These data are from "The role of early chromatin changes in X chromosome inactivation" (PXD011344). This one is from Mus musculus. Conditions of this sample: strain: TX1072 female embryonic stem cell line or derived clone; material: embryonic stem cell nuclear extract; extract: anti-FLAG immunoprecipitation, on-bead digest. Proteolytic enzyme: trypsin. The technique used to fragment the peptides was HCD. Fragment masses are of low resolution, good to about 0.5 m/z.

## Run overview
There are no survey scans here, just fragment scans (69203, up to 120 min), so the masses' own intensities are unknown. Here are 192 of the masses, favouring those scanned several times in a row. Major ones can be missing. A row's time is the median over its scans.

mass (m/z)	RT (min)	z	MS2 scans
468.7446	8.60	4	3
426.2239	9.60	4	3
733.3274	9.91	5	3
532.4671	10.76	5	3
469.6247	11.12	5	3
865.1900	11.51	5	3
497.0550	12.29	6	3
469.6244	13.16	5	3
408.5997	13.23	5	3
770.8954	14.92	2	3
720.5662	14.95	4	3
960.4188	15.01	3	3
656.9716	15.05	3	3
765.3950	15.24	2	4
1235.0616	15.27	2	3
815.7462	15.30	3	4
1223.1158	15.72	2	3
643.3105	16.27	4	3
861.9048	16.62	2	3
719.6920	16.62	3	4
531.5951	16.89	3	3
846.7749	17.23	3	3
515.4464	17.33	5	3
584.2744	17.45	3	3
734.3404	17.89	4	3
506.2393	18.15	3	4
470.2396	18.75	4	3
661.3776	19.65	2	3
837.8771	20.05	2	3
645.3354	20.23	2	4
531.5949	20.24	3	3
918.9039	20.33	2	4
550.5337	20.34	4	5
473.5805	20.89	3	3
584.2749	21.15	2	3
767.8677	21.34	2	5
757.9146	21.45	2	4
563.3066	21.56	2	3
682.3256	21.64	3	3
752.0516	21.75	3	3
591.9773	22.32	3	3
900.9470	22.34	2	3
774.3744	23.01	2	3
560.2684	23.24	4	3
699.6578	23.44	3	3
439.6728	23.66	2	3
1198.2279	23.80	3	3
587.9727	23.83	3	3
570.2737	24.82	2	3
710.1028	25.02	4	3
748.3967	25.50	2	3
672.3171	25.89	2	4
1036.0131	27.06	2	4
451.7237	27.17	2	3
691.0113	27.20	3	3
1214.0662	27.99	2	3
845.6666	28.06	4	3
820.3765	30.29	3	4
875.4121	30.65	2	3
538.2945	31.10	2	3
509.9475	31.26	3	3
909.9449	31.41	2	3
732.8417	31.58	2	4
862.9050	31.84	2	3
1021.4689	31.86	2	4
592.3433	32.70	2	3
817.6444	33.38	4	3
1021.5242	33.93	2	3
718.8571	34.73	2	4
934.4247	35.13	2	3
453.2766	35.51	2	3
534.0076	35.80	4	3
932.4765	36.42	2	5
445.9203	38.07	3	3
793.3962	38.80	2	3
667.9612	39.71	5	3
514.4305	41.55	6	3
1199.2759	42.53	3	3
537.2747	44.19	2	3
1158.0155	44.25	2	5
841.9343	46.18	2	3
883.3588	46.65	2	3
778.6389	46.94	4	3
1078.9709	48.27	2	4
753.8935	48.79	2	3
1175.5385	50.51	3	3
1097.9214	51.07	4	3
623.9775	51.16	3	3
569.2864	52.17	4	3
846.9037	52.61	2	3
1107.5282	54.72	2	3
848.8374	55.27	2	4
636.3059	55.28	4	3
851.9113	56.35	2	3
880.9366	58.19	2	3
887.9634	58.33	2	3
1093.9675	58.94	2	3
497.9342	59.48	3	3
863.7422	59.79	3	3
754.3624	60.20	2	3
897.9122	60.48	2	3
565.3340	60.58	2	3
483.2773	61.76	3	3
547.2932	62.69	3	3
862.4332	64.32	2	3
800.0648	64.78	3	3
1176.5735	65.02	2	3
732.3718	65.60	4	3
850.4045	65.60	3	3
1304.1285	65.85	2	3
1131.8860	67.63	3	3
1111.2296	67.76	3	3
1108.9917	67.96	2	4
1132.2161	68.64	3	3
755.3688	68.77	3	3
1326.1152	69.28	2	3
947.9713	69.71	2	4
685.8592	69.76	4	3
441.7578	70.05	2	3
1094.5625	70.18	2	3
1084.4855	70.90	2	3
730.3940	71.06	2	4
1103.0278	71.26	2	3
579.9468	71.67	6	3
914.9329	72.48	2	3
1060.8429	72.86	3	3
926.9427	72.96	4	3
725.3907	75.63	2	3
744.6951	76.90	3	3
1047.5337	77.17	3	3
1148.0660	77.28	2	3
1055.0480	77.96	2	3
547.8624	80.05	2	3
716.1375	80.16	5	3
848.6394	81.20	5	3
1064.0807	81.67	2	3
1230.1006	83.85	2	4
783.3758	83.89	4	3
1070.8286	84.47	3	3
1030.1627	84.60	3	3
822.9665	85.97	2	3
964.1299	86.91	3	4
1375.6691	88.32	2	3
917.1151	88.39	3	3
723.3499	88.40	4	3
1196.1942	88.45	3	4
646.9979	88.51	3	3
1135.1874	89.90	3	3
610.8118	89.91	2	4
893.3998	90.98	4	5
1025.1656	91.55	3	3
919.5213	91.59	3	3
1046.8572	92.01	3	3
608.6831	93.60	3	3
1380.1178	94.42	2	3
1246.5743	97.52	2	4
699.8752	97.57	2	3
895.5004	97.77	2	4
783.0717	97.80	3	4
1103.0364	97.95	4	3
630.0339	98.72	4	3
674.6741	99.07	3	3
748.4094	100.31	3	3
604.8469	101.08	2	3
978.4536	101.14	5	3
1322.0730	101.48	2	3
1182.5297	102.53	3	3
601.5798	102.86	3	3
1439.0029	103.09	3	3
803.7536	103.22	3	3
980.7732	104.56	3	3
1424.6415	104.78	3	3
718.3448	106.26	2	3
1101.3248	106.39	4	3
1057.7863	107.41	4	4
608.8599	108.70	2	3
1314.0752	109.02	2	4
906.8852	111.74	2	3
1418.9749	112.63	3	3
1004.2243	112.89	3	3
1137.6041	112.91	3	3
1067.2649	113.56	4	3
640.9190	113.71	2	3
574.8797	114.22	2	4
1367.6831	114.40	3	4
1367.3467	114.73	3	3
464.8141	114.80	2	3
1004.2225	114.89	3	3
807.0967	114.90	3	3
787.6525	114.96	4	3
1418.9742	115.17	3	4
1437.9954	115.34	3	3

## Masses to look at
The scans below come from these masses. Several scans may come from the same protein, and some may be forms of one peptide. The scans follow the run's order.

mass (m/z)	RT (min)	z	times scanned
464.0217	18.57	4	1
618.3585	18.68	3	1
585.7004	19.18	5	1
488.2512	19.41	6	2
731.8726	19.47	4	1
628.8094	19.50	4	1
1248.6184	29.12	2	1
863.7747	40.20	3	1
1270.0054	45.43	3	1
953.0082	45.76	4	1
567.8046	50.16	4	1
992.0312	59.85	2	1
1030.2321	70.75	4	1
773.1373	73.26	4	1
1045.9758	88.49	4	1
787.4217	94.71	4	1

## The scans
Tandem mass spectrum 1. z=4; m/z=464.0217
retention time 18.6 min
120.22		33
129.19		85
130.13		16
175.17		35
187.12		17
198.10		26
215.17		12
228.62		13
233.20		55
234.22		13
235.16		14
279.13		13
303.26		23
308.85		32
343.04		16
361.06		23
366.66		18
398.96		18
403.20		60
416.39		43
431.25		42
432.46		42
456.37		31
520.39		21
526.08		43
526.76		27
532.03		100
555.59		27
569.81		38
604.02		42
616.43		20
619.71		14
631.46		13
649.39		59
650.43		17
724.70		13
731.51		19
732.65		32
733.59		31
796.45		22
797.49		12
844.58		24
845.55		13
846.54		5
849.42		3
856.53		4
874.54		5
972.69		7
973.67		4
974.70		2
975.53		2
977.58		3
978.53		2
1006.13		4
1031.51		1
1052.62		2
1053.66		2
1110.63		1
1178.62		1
Ranking:
1. FLKEEPHKLDSLLKR	near certain
Source protein: Sickle tail protein (Skt, A2AQ25)
Peak annotations:
  532.03 y13+++
  403.20 y10+++
  233.20 a2+
  416.39 y3+
  604.02 y10++
  569.81 y14+++
  175.17 y1+
  120.22 imm. F
  308.85 y5++
  732.65 y12++
  555.59 y9++
  844.58 y7+
  303.26 y2+
  616.43 y5+
  731.51 y6+
  366.66 y6++
  619.71 b10++
  845.55 y7+ iso1
  972.69 y8+
  973.67 y8+ iso1

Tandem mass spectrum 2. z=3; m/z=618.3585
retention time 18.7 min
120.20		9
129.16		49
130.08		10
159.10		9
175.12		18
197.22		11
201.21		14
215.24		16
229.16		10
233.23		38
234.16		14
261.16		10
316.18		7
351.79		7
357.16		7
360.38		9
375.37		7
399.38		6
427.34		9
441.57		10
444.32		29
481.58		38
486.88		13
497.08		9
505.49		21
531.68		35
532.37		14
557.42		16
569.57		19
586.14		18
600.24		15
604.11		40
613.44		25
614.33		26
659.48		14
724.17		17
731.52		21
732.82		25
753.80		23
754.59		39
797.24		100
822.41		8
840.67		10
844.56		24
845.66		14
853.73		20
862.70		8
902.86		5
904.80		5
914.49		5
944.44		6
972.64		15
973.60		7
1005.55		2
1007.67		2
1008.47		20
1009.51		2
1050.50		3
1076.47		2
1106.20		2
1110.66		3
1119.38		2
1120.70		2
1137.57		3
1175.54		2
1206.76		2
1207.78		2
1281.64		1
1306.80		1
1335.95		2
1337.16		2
The same neutral mass as scan 1, at another charge and at about the same time. Recurring here: scan 1's y1+, y6+, y7+, y8+, y10++, y12++, y13+++ and y14+++.
Ranking:
1. FLKEEPHKLDSLLKR	near certain
Source protein: Sickle tail protein (Skt, A2AQ25)
Peak annotations:
  797.24 y13++
  604.11 y10++
  233.23 a2+
  531.68 y13+++
  732.82 y12++
  844.56 y7+
  505.49 b8++
  731.52 y6+
  853.73 y14++
  569.57 y14+++
  175.12 y1+
  724.17 y12-H2O++
  972.64 y8+
  659.48 y11-H2O++
  845.66 y7+ iso1
  486.88 y8++
  261.16 b2+
  441.57 b7++
  120.20 imm. F
  973.60 y8+ iso1
  399.38 y3-NH3+
  1206.76 y10+

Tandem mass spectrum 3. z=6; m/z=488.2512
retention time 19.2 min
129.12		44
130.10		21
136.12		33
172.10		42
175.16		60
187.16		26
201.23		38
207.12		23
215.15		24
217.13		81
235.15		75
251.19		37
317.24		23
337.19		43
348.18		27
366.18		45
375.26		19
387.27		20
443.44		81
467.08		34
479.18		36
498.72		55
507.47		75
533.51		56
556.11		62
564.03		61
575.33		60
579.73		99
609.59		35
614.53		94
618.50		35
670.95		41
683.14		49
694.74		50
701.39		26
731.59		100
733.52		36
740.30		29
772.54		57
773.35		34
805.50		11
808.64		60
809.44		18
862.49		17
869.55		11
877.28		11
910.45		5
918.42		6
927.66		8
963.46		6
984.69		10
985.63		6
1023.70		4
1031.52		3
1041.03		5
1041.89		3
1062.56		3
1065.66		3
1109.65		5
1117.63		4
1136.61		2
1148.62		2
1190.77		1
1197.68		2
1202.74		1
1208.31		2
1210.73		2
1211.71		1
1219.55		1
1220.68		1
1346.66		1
Ranking:
1. MIDLHPHLNTHGPPHTLQPDRASPSR	near certain
Source protein: Sickle tail protein (Skt, A2AQ25)
Peak annotations:
  731.59 y13++
  614.53 y11++
  217.13 a2+
  443.44 y8++
  507.47 y9++
  564.03 y10++
  808.64 y15++
  175.16 y1+
  694.74 y19+++
  337.19 y6++
  479.18 b8++
  740.30 y20+++
  877.28 y16++
  984.69 y18++
  927.66 y17++
  918.42 y17-H2O++
  1041.03 y19++
  1117.63 b20-H2O++
  1210.73 y11-NH3+
  1211.71 y11-NH3+ iso1

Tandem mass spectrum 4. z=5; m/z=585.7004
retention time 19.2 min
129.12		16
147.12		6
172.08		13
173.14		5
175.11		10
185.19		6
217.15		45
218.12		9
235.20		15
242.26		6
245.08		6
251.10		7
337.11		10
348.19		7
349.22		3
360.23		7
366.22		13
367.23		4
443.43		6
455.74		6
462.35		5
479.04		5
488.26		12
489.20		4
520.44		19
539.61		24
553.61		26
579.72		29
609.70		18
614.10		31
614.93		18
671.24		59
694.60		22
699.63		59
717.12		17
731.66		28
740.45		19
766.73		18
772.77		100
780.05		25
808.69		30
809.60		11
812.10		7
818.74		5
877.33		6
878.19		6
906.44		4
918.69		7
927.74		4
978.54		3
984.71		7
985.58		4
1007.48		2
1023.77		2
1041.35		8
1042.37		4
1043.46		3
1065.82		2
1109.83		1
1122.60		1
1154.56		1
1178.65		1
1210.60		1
The same neutral mass as scan 3, at another charge and at about the same time. The peaks in common include scan 3's y8++, y13++, y15++, y17++, y18++, y19++, y19+++ and y20+++.
Ranking:
1. MIDLHPHLNTHGPPHTLQPDRASPSR	near certain
Source protein: Sickle tail protein (Skt, A2AQ25)
Peak annotations:
  772.77 y21+++
  217.15 a2+
  808.69 y15++
  731.66 y13++
  780.05 y14++
  539.61 y15+++
  694.60 y19+++
  740.45 y20+++
  520.44 y14+++
  766.73 y21-H2O+++ or y21-NH3+++
  488.26 y13+++
  175.11 y1+
  337.11 y6++
  1041.35 y19++
  984.71 y18++
  360.23 b3+
  443.43 y8++
  927.74 y17++

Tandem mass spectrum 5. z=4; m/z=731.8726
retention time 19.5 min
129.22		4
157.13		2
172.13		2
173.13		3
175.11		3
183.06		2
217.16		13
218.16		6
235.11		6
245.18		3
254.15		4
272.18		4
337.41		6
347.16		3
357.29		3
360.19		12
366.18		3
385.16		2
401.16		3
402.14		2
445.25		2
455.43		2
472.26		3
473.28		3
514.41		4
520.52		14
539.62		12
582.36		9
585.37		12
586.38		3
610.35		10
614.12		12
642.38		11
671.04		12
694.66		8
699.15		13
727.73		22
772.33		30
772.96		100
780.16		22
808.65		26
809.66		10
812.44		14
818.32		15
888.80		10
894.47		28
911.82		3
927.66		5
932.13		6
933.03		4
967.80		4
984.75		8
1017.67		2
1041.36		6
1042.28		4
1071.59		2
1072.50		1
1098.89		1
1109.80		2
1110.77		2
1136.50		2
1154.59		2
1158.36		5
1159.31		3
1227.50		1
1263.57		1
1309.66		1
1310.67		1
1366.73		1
The same neutral mass as scan 3, at another charge and at about the same time. Shared peaks include that scan's y1+, y6++, y15++, y17++, y18++, y19++ and y19+++.
Ranking:
1. MIDLHPHLNTHGPPHTLQPDRASPSR	near certain
Source protein: Sickle tail protein (Skt, A2AQ25)
Peak annotations:
  894.47 y24+++
  808.65 y15++
  780.16 y14++
  727.73 prec-H2O++++
  818.32 y22+++
  520.52 y14+++
  812.44 y22-H2O+++ or y22-NH3+++
  217.16 a2+
  539.62 y15+++
  585.37 y16+++
  360.19 b3+
  610.35 b5+
  582.36 a5+
  694.66 y19+++
  984.75 y18++
  337.41 y6++
  1041.36 y19++
  1158.36 y21++
  927.66 y17++
  175.11 y1+
  245.18 b2+
  445.25 a4+
  157.13 y1-H2O+
  1109.80 y20++
  1071.59 b9+
  1309.66 b11+
  1310.67 b11+ iso1
  1072.50 b9+ iso1
  1366.73 b12+

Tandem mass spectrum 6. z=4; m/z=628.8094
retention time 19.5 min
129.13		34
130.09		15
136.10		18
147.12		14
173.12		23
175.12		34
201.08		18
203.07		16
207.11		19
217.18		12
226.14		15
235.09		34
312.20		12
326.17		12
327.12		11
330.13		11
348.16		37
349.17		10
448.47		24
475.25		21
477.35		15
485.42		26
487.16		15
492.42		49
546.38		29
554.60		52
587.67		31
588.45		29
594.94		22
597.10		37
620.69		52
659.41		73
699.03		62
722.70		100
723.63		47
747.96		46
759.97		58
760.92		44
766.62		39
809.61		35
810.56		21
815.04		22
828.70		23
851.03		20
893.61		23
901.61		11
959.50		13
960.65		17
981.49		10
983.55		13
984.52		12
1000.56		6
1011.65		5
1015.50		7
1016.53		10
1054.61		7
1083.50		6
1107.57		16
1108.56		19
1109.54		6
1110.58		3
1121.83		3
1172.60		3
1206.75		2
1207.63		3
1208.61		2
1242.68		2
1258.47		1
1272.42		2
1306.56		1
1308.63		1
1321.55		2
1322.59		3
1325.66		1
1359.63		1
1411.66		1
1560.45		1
Ranking:
1. M[Oxidation]SIASSHGGHPLDVPDHVIAYHR	near certain
Source protein: Sickle tail protein (Skt, A2AQ25)
Peak annotations:
  722.70 y20+++
  659.41 y5+
  699.03 y19+++
  759.97 y21+++
  554.60 y9++
  766.62 y13++
  348.16 b3+
  809.61 b16++
  235.09 b2+
  175.12 y1+
  546.38 y4+
  448.47 y7++
  475.25 y3+
  207.11 a2+
  136.10 imm. Y
  960.65 y17++
  1107.57 y9+
  312.20 y2+
  330.13 b3-H2O+
  981.49 b10+
  1083.50 y20++
  1306.56 b13+

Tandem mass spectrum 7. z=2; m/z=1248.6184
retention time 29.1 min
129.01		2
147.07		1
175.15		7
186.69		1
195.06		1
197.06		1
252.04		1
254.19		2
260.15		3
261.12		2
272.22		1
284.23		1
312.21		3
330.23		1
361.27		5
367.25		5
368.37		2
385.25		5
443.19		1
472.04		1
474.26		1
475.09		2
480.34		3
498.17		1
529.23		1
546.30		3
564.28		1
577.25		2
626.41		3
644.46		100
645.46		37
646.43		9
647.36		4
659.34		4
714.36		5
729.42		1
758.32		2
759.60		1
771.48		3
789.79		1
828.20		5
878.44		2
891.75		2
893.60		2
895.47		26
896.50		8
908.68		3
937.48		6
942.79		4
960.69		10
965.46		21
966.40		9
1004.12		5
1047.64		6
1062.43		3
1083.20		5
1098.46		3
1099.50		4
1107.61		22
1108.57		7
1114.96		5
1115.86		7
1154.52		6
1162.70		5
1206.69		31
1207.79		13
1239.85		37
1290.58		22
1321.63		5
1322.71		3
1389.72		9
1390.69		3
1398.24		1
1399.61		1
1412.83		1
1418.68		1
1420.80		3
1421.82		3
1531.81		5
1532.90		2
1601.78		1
Relative to scan 6, the neutral mass is about 15.99 Da lighter. Shared peaks include that scan's y1+, y2+, y4+, y5+, y9+, y17++ and y20++. Shifted by that mass: scan 6's b10+ to 965.46, b13+ to 1290.58.
Ranking:
1. MSIASSHGGHPLDVPDHVIAYHR	near certain
Source protein: Sickle tail protein (Skt, A2AQ25)
Peak annotations:
  1239.85 prec-H2O++
  1206.69 y10+
  895.47 y7+
  1107.61 y9+
  1290.58 b13+
  965.46 b10+
  1207.79 y10+ iso1
  960.69 y17++
  966.40 b10+ iso1
  1389.72 b14+
  896.50 y7+ iso1
  175.15 y1+
  1108.57 y9+ iso1
  937.48 a10+
  1047.64 y19++
  1083.20 y20++
  1531.81 y13+
  385.25 b4-H2O+
  714.36 b7+
  1321.63 y11+
  1004.12 y18++
  659.34 y5+
  771.48 b8+
  312.21 y2+
  546.30 y4+
  1322.71 y11+ iso1
  1062.43 b11+
  1390.69 b14+ iso1
  577.25 b6+
  758.32 y6+
  1532.90 y13+ iso1
  1601.78 b16+

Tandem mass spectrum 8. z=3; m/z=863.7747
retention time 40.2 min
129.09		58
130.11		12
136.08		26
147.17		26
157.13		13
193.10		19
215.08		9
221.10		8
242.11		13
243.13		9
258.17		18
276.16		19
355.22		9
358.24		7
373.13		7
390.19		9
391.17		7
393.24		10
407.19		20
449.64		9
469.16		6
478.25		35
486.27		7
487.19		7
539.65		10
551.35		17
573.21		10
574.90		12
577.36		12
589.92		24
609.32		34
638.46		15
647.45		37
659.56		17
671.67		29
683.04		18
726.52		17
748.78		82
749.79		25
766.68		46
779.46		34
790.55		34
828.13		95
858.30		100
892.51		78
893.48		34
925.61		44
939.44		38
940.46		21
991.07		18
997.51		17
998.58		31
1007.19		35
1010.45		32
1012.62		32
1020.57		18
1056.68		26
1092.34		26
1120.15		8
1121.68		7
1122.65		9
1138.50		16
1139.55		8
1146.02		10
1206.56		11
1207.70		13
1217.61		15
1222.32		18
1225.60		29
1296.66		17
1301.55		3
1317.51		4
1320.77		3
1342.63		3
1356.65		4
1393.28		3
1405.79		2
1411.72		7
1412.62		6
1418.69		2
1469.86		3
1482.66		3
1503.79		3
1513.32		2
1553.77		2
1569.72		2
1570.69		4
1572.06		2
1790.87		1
Ranking:
1. RHVTDGLLKGTDASQAAQYVAMEK	near certain
Source protein: Sickle tail protein (Skt, A2AQ25)
Peak annotations:
  892.51 b8+
  129.09 a1+ or y1-H2O+
  925.61 b18++
  939.44 y8+
  647.45 b12++
  1007.19 b19++
  478.25 y4+
  779.46 b7+
  893.48 b8+ iso1
  609.32 b5+
  790.55 b15++
  1010.45 y9+
  1225.60 y11+
  671.67 b19+++
  1092.34 b21++
  147.17 y1+
  1056.68 b20++
  136.08 imm. Y
  589.92 b11++
  940.46 y8+ iso1
  407.19 y3+
  276.16 y2+
  1222.32 b23++
  258.17 y2-H2O+
  1020.57 b9+
  991.07 y19++
  683.04 b13++
  726.52 b14++
  551.35 b16+++
  1296.66 y12+
  1138.50 y10+
  638.46 b12-H2O++
  577.36 y5+
  574.90 b17+++
  539.65 b10++
  393.24 b3+
  390.19 y3-NH3+ or b7++
  1411.72 y13+
  1121.68 y10-NH3+
  1412.62 y13+ iso1
  1569.72 y15+

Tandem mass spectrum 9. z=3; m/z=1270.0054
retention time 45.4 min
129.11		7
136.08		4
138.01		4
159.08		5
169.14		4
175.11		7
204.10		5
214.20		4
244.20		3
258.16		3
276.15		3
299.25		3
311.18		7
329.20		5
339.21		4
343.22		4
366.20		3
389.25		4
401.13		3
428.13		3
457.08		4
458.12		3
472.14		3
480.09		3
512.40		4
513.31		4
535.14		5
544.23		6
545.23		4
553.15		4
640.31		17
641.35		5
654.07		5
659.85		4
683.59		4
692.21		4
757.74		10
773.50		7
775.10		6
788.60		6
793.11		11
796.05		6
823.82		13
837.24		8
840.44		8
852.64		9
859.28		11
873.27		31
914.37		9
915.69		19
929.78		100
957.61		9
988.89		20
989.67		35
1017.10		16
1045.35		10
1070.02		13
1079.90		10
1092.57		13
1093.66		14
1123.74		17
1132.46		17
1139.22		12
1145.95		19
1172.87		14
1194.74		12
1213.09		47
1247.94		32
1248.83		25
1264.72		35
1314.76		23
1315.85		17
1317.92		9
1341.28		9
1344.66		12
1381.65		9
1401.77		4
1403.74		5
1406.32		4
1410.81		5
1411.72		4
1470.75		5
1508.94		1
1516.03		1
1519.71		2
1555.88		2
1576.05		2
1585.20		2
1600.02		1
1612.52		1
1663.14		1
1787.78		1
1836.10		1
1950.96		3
Ranking:
1. GDGLVAPRPGSVAHPPHVIPNSPPSTPVPHSLPPSPSR	very likely
Source protein: Sickle tail protein (Skt, A2AQ25)
Peak annotations:
  929.78 b19++
  1213.09 y36+++
  1247.94 y24++
  873.27 b18++
  1314.76 b14+
  1315.85 b14+ iso1
  640.31 y6+
  823.82 b17++
  1070.02 b22-NH3++ or b22-H2O++
  840.44 y8+
  175.11 y1+
  641.35 y6+ iso1
  513.31 b6+
  343.22 b4+
  428.13 y4-H2O+
  1950.96 y19+
  244.20 y2-H2O+
  1555.88 y15+
  1508.94 b16+

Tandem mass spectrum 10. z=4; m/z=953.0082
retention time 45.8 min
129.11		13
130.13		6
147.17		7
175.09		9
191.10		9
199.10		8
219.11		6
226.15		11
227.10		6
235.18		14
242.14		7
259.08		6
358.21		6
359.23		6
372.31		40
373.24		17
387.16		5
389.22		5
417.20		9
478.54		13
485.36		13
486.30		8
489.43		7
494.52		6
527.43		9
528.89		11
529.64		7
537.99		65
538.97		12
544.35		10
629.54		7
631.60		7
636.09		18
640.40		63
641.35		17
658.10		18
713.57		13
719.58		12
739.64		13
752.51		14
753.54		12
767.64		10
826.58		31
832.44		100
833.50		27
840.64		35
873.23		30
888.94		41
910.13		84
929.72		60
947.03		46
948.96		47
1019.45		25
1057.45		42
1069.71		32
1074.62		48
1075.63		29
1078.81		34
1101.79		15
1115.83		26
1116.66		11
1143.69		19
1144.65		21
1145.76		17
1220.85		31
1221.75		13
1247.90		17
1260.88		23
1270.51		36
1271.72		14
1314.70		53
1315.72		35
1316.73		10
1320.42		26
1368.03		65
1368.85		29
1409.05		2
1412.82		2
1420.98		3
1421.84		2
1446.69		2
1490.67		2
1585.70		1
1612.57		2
Ranking:
1. GDGLVAPRPGSVAHPPHVIPNSPPSTPVPHSLPPSPSR isolated at M+1	toss-up
Source protein: Sickle tail protein (Skt, A2AQ25), if the peptide is right
Peak annotations:
  832.44 y24+++
  537.99 y10++
  1368.03 b28++
  640.40 y6+
  929.72 b19++
  1314.70 b14+
  1074.62 y10+
  1315.72 b14+ iso1
  840.64 y8+
  1078.81 b22++
  1069.71 b22-H2O++
  873.23 b18++
  1075.63 y10+ iso1
  1019.45 b31+++
  1260.88 b26-H2O++
  636.09 y12++
  658.10 b14++
  641.35 y6+ iso1
  1247.90 y24++
  485.36 a6+
  719.58 b22+++
  767.64 y22+++
  175.09 y1+
  489.43 y9++

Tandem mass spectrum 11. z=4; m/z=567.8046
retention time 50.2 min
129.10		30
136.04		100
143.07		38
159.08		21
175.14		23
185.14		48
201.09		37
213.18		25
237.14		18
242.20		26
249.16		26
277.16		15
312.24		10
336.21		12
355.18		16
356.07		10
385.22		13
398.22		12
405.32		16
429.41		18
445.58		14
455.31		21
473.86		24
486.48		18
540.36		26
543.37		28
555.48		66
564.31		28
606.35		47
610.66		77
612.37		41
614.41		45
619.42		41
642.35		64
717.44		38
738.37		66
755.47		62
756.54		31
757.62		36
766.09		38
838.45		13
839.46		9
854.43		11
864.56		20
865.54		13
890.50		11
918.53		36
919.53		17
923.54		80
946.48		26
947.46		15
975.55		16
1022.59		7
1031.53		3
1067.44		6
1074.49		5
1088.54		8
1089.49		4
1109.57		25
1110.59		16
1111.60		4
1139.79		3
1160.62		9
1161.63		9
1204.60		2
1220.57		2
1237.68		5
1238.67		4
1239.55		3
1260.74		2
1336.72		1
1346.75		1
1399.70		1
Ranking:
1. ERSLGVLYLQYGDETKQLR	near certain
Source protein: Sickle tail protein (Skt, A2AQ25)
Peak annotations:
  136.04 imm. Y
  555.48 y9++
  642.35 b6+
  755.47 b7+
  614.41 a6+
  619.42 y10++
  757.62 y12++
  918.53 b8+
  756.54 b7+ iso1
  543.37 b5+
  946.48 y8+
  1109.57 y9+
  473.86 y8++
  175.14 y1+
  919.53 b8+ iso1
  1110.59 y9+ iso1
  355.18 b3-H2O+
  947.46 y8+ iso1
  398.22 y3-H2O+
  890.50 a8+
  1237.68 y10+
  1238.67 y10+ iso1
  1031.53 b9+
  1220.57 y10-NH3+

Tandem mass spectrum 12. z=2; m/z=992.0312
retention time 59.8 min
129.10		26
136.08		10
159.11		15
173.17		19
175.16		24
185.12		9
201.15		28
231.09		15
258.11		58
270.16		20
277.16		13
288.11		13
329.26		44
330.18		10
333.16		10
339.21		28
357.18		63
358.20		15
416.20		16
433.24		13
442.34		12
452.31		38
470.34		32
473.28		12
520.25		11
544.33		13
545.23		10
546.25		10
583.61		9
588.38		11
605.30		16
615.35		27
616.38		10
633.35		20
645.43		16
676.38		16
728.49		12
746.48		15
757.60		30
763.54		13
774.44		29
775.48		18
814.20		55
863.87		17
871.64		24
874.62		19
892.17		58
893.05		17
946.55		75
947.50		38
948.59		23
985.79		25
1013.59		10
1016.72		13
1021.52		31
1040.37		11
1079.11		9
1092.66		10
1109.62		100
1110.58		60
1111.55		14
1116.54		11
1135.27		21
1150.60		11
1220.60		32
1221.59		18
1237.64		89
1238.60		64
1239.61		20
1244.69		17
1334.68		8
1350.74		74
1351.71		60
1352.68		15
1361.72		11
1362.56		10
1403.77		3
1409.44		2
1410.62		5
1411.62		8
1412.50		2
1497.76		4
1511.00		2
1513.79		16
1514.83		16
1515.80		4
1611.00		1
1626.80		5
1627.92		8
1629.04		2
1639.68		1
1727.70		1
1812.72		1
Compared with scan 11, this peptide measures about 285.14 Da lighter. Shared peaks include that scan's y1+, y8+, y9+, y10+ and y12++. Moved by the same mass: scan 11's b5+ to 258.11 (b3+ here), b6+ to 357.18 (b4+ here), b7+ to 470.34 (b5+ here), b8+ to 633.35 (b6+ here), b9+ to 746.48 (b7+ here).
Ranking:
1. SLGVLYLQYGDETKQLR	near certain
Source protein: Sickle tail protein (Skt, A2AQ25)
Peak annotations:
  1109.62 y9+
  1237.64 y10+
  946.55 y8+
  1350.74 y11+
  1238.60 y10+ iso1
  357.18 b4+
  1110.58 y9+ iso1
  1351.71 y11+ iso1
  258.11 b3+
  892.17 y15++
  814.20 y13++
  329.26 a4+
  452.31 b5-H2O+
  947.50 y8+ iso1
  1220.60 y10-NH3+
  470.34 b5+
  757.60 y12++
  774.44 y6+
  339.21 b4-H2O+
  201.15 b2+
  615.35 b6-H2O+
  175.16 y1+
  633.35 b6+
  270.16 y2-H2O+
  874.62 b8+
  173.17 a2+
  775.48 y6+ iso1
  1221.59 y10-NH3+ iso1
  1514.83 y12+ iso1
  416.20 y3+
  645.43 y5+
  1513.79 y12+
  605.30 a6+
  358.20 b4+ iso1
  746.48 b7+
  544.33 y4+
  288.11 y2+
  728.49 b7-H2O+
  442.34 a5+
  616.38 b6-H2O+ iso1
  136.08 imm. Y
  1626.80 y13+

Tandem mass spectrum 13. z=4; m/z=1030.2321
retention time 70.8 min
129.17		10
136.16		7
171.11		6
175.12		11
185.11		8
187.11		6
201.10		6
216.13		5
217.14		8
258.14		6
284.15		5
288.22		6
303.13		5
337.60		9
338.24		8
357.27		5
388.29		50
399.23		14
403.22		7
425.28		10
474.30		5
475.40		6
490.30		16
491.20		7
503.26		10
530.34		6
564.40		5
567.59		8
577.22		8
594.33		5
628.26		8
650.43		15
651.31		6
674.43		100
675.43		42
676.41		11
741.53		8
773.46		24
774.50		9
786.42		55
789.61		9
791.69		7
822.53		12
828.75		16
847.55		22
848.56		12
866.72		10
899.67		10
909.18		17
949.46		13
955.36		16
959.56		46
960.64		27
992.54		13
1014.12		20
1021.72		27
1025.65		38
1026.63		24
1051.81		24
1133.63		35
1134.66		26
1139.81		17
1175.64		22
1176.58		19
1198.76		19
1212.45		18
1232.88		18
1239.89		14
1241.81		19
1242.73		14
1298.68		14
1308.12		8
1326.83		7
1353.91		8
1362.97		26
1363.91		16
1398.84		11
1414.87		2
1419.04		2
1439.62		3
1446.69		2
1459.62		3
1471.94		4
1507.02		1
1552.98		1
Ranking:
1. LSHSPQPPNLGDPVEHLSETSGDSLEAM[Oxidation]SEGEVPSPFAR isolated at M+1	long shot
2. LSHSPQ[Deamidated]PPNLGDPVEHLSETSGDSLEAM[Oxidation]SEGEVPSPFAR	long shot
3. LSHSPQPPN[Deamidated]LGDPVEHLSETSGDSLEAM[Oxidation]SEGEVPSPFAR	long shot
Source protein: Sickle tail protein (Skt, A2AQ25), if the peptide is right
Peak annotations (best match):
  674.43 y6+
  959.56 y9+
  675.43 y6+ iso1
  1025.65 prec-H2O++++
  960.64 y9+ iso1
  1362.97 b26++
  773.46 y7+
  1175.64 y11+
  1241.81 b24++
  1176.58 y11+ iso1
  1232.88 b24-H2O++
  909.18 b26+++
  490.30 y4+
  650.43 b6+
  175.12 y1+
  425.28 b4+
  774.50 y7+ iso1
  1353.91 b26-H2O++
  338.24 b3+
  577.22 y5+
  491.20 y4+ iso1
  651.31 b6+ iso1
  201.10 b2+
  1471.94 b28++
  1439.62 b14+

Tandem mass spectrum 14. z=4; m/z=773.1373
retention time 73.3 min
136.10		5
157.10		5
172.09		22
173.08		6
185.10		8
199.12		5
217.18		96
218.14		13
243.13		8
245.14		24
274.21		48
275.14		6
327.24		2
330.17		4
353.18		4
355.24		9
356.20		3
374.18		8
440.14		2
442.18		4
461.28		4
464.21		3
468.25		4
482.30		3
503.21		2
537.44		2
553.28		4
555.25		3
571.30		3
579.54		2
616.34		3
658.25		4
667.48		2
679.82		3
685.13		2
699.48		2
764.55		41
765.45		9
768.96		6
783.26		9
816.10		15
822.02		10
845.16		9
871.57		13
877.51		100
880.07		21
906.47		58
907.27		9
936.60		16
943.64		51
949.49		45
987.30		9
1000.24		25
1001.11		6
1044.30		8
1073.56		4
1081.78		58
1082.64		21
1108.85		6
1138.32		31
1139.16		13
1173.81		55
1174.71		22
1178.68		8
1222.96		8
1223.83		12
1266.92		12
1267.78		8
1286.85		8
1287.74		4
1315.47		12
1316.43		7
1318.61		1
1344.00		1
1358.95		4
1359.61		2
Ranking:
1. MLESPSVAIYIKDDSRNVYYELNDVR	near certain
Source protein: Sickle tail protein (Skt, A2AQ25)
Peak annotations:
  877.51 y22+++
  217.18 a2+
  1081.78 y17++
  906.47 y23+++
  1173.81 y19++
  943.64 y15++
  274.21 y2+
  949.49 y24+++
  764.55 y12++
  1138.32 y18++
  1000.24 y16++
  245.14 b2+
  816.10 y20+++
  1315.47 y22++
  1266.92 y21++
  822.02 y13++
  845.16 y21+++
  1222.96 y20++
  374.18 b3+
  136.10 imm. Y
  157.10 y1-H2O+
  461.28 b4+
  1358.95 y23++
  1073.56 b10-H2O+
  616.34 y5+
  503.21 y4+

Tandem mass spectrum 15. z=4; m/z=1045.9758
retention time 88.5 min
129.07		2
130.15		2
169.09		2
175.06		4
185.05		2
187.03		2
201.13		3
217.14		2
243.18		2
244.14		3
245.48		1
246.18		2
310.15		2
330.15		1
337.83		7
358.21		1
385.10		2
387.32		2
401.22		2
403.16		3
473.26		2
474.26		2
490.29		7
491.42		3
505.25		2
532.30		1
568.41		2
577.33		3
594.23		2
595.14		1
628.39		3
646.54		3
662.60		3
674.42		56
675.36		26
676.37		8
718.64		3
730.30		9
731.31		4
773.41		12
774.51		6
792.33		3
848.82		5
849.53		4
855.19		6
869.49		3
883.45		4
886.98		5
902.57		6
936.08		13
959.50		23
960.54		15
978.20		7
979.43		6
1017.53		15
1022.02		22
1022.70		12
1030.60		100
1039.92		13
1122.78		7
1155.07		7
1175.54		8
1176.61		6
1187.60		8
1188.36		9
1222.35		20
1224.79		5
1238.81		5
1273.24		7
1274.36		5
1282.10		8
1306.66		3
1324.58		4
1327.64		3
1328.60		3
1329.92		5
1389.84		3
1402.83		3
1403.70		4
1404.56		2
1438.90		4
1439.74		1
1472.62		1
Ranking:
1. LSHS[Phospho]PQPPNLGDPVEHLSETSGDSLEAMSEGEVPSPFAR	toss-up
2. LS[Phospho]HSPQPPNLGDPVEHLSETSGDSLEAMSEGEVPSPFAR	long shot
3. LSHSPQPPNLGDPVEHLSETSGDS[Phospho]LEAMSEGEVPSPFAR	long shot
4. LSHSPQPPNLGDPVEHLSETS[Phospho]GDSLEAMSEGEVPSPFAR	long shot
Source protein: Sickle tail protein (Skt, A2AQ25), if the peptide is right
Peak annotations (best match):
  674.42 y6+
  675.36 y6+ iso1
  959.50 y9+
  960.54 y9+ iso1
  773.41 y7+
  730.30 b6+
  1175.54 y11+
  337.83 y6++
  490.29 y4+
  1176.61 y11+ iso1
  902.57 y8+
  774.51 y7+ iso1
  1403.70 b13-NH3+
  731.31 b6+ iso1
  175.06 y1+
  1402.83 b26++
  1306.66 y12+
  577.33 y5+
  201.13 b2+
  491.42 y4+ iso1
  246.18 y2+
  473.26 y4-NH3+
  1404.56 b13-NH3+ iso1

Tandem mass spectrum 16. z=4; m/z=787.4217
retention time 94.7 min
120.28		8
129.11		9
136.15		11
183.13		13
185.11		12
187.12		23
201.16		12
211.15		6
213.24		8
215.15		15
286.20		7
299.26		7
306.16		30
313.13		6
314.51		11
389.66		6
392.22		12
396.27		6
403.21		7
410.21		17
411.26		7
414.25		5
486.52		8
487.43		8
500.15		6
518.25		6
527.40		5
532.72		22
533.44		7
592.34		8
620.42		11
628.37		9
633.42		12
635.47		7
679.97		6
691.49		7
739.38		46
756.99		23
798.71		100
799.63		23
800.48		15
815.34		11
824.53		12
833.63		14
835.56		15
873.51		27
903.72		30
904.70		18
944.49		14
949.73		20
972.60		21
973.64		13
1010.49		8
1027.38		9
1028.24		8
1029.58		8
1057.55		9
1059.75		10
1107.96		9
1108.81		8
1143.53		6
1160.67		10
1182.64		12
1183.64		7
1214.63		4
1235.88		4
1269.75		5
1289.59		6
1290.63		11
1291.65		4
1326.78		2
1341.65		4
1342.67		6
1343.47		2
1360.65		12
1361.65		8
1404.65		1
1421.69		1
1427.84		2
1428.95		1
Ranking:
1. VLGSVEFSLPPSQPLPAGTSPIHTSLLDMR	very likely
Source protein: Sickle tail protein (Skt, A2AQ25)
Peak annotations:
  798.71 y15++
  739.38 y21+++
  306.16 y2+
  903.72 y17++
  532.72 y15+++
  972.60 y8+
  835.56 y7+
  973.64 y8+ iso1
  1182.64 y10+
  185.11 a2+
  1059.75 y20++
  1107.96 y21++
  1029.58 b10+
  120.28 imm. F
  213.24 b2+
  403.21 y3-H2O+
  635.47 y11++
  1183.64 y10+ iso1
  211.15 y3++
  1269.75 y11+
  1341.65 b13+
  1427.84 y13+
  1428.95 y13+ iso1

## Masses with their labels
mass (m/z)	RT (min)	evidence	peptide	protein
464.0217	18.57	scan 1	FLKEEPHKLDSLLKR	Skt
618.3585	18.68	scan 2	FLKEEPHKLDSLLKR	Skt
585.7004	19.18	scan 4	MIDLHPHLNTHGPPHTLQPDRASPSR	Skt
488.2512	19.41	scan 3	MIDLHPHLNTHGPPHTLQPDRASPSR	Skt
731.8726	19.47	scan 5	MIDLHPHLNTHGPPHTLQPDRASPSR	Skt
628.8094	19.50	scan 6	M[Oxidation]SIASSHGGHPLDVPDHVIAYHR	Skt
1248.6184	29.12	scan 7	MSIASSHGGHPLDVPDHVIAYHR	Skt
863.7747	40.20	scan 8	RHVTDGLLKGTDASQAAQYVAMEK	Skt
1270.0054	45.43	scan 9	GDGLVAPRPGSVAHPPHVIPNSPPSTPVPHSLPPSPSR	Skt
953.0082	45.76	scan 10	GDGLVAPRPGSVAHPPHVIPNSPPSTPVPHSLPPSPSR isolated at M+1 (only a guess)	Skt, if the peptide is right
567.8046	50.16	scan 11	ERSLGVLYLQYGDETKQLR	Skt
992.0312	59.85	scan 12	SLGVLYLQYGDETKQLR	Skt
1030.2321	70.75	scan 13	LSHSPQPPNLGDPVEHLSETSGDSLEAM[Oxidation]SEGEVPSPFAR isolated at M+1 (only a guess)	Skt, if the peptide is right
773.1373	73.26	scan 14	MLESPSVAIYIKDDSRNVYYELNDVR	Skt
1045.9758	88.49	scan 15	LSHS[Phospho]PQPPNLGDPVEHLSETSGDSLEAMSEGEVPSPFAR (uncertain)	Skt, if the peptide is right
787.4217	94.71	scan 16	VLGSVEFSLPPSQPLPAGTSPIHTSLLDMR	Skt

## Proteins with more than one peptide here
- Scans 1, 2, 3, 4, 5, 6, 7, 8, 9, 11, 12, 14 and 16: 9 peptides of Sickle tail protein (Skt, A2AQ25). These scans cover residues 181-199, 226-251, 292-329, 404-426, 483-508, 621-650, 792-806 and 819-842 of its 1946 residues. Scans 10, 13 and 15 may belong here too.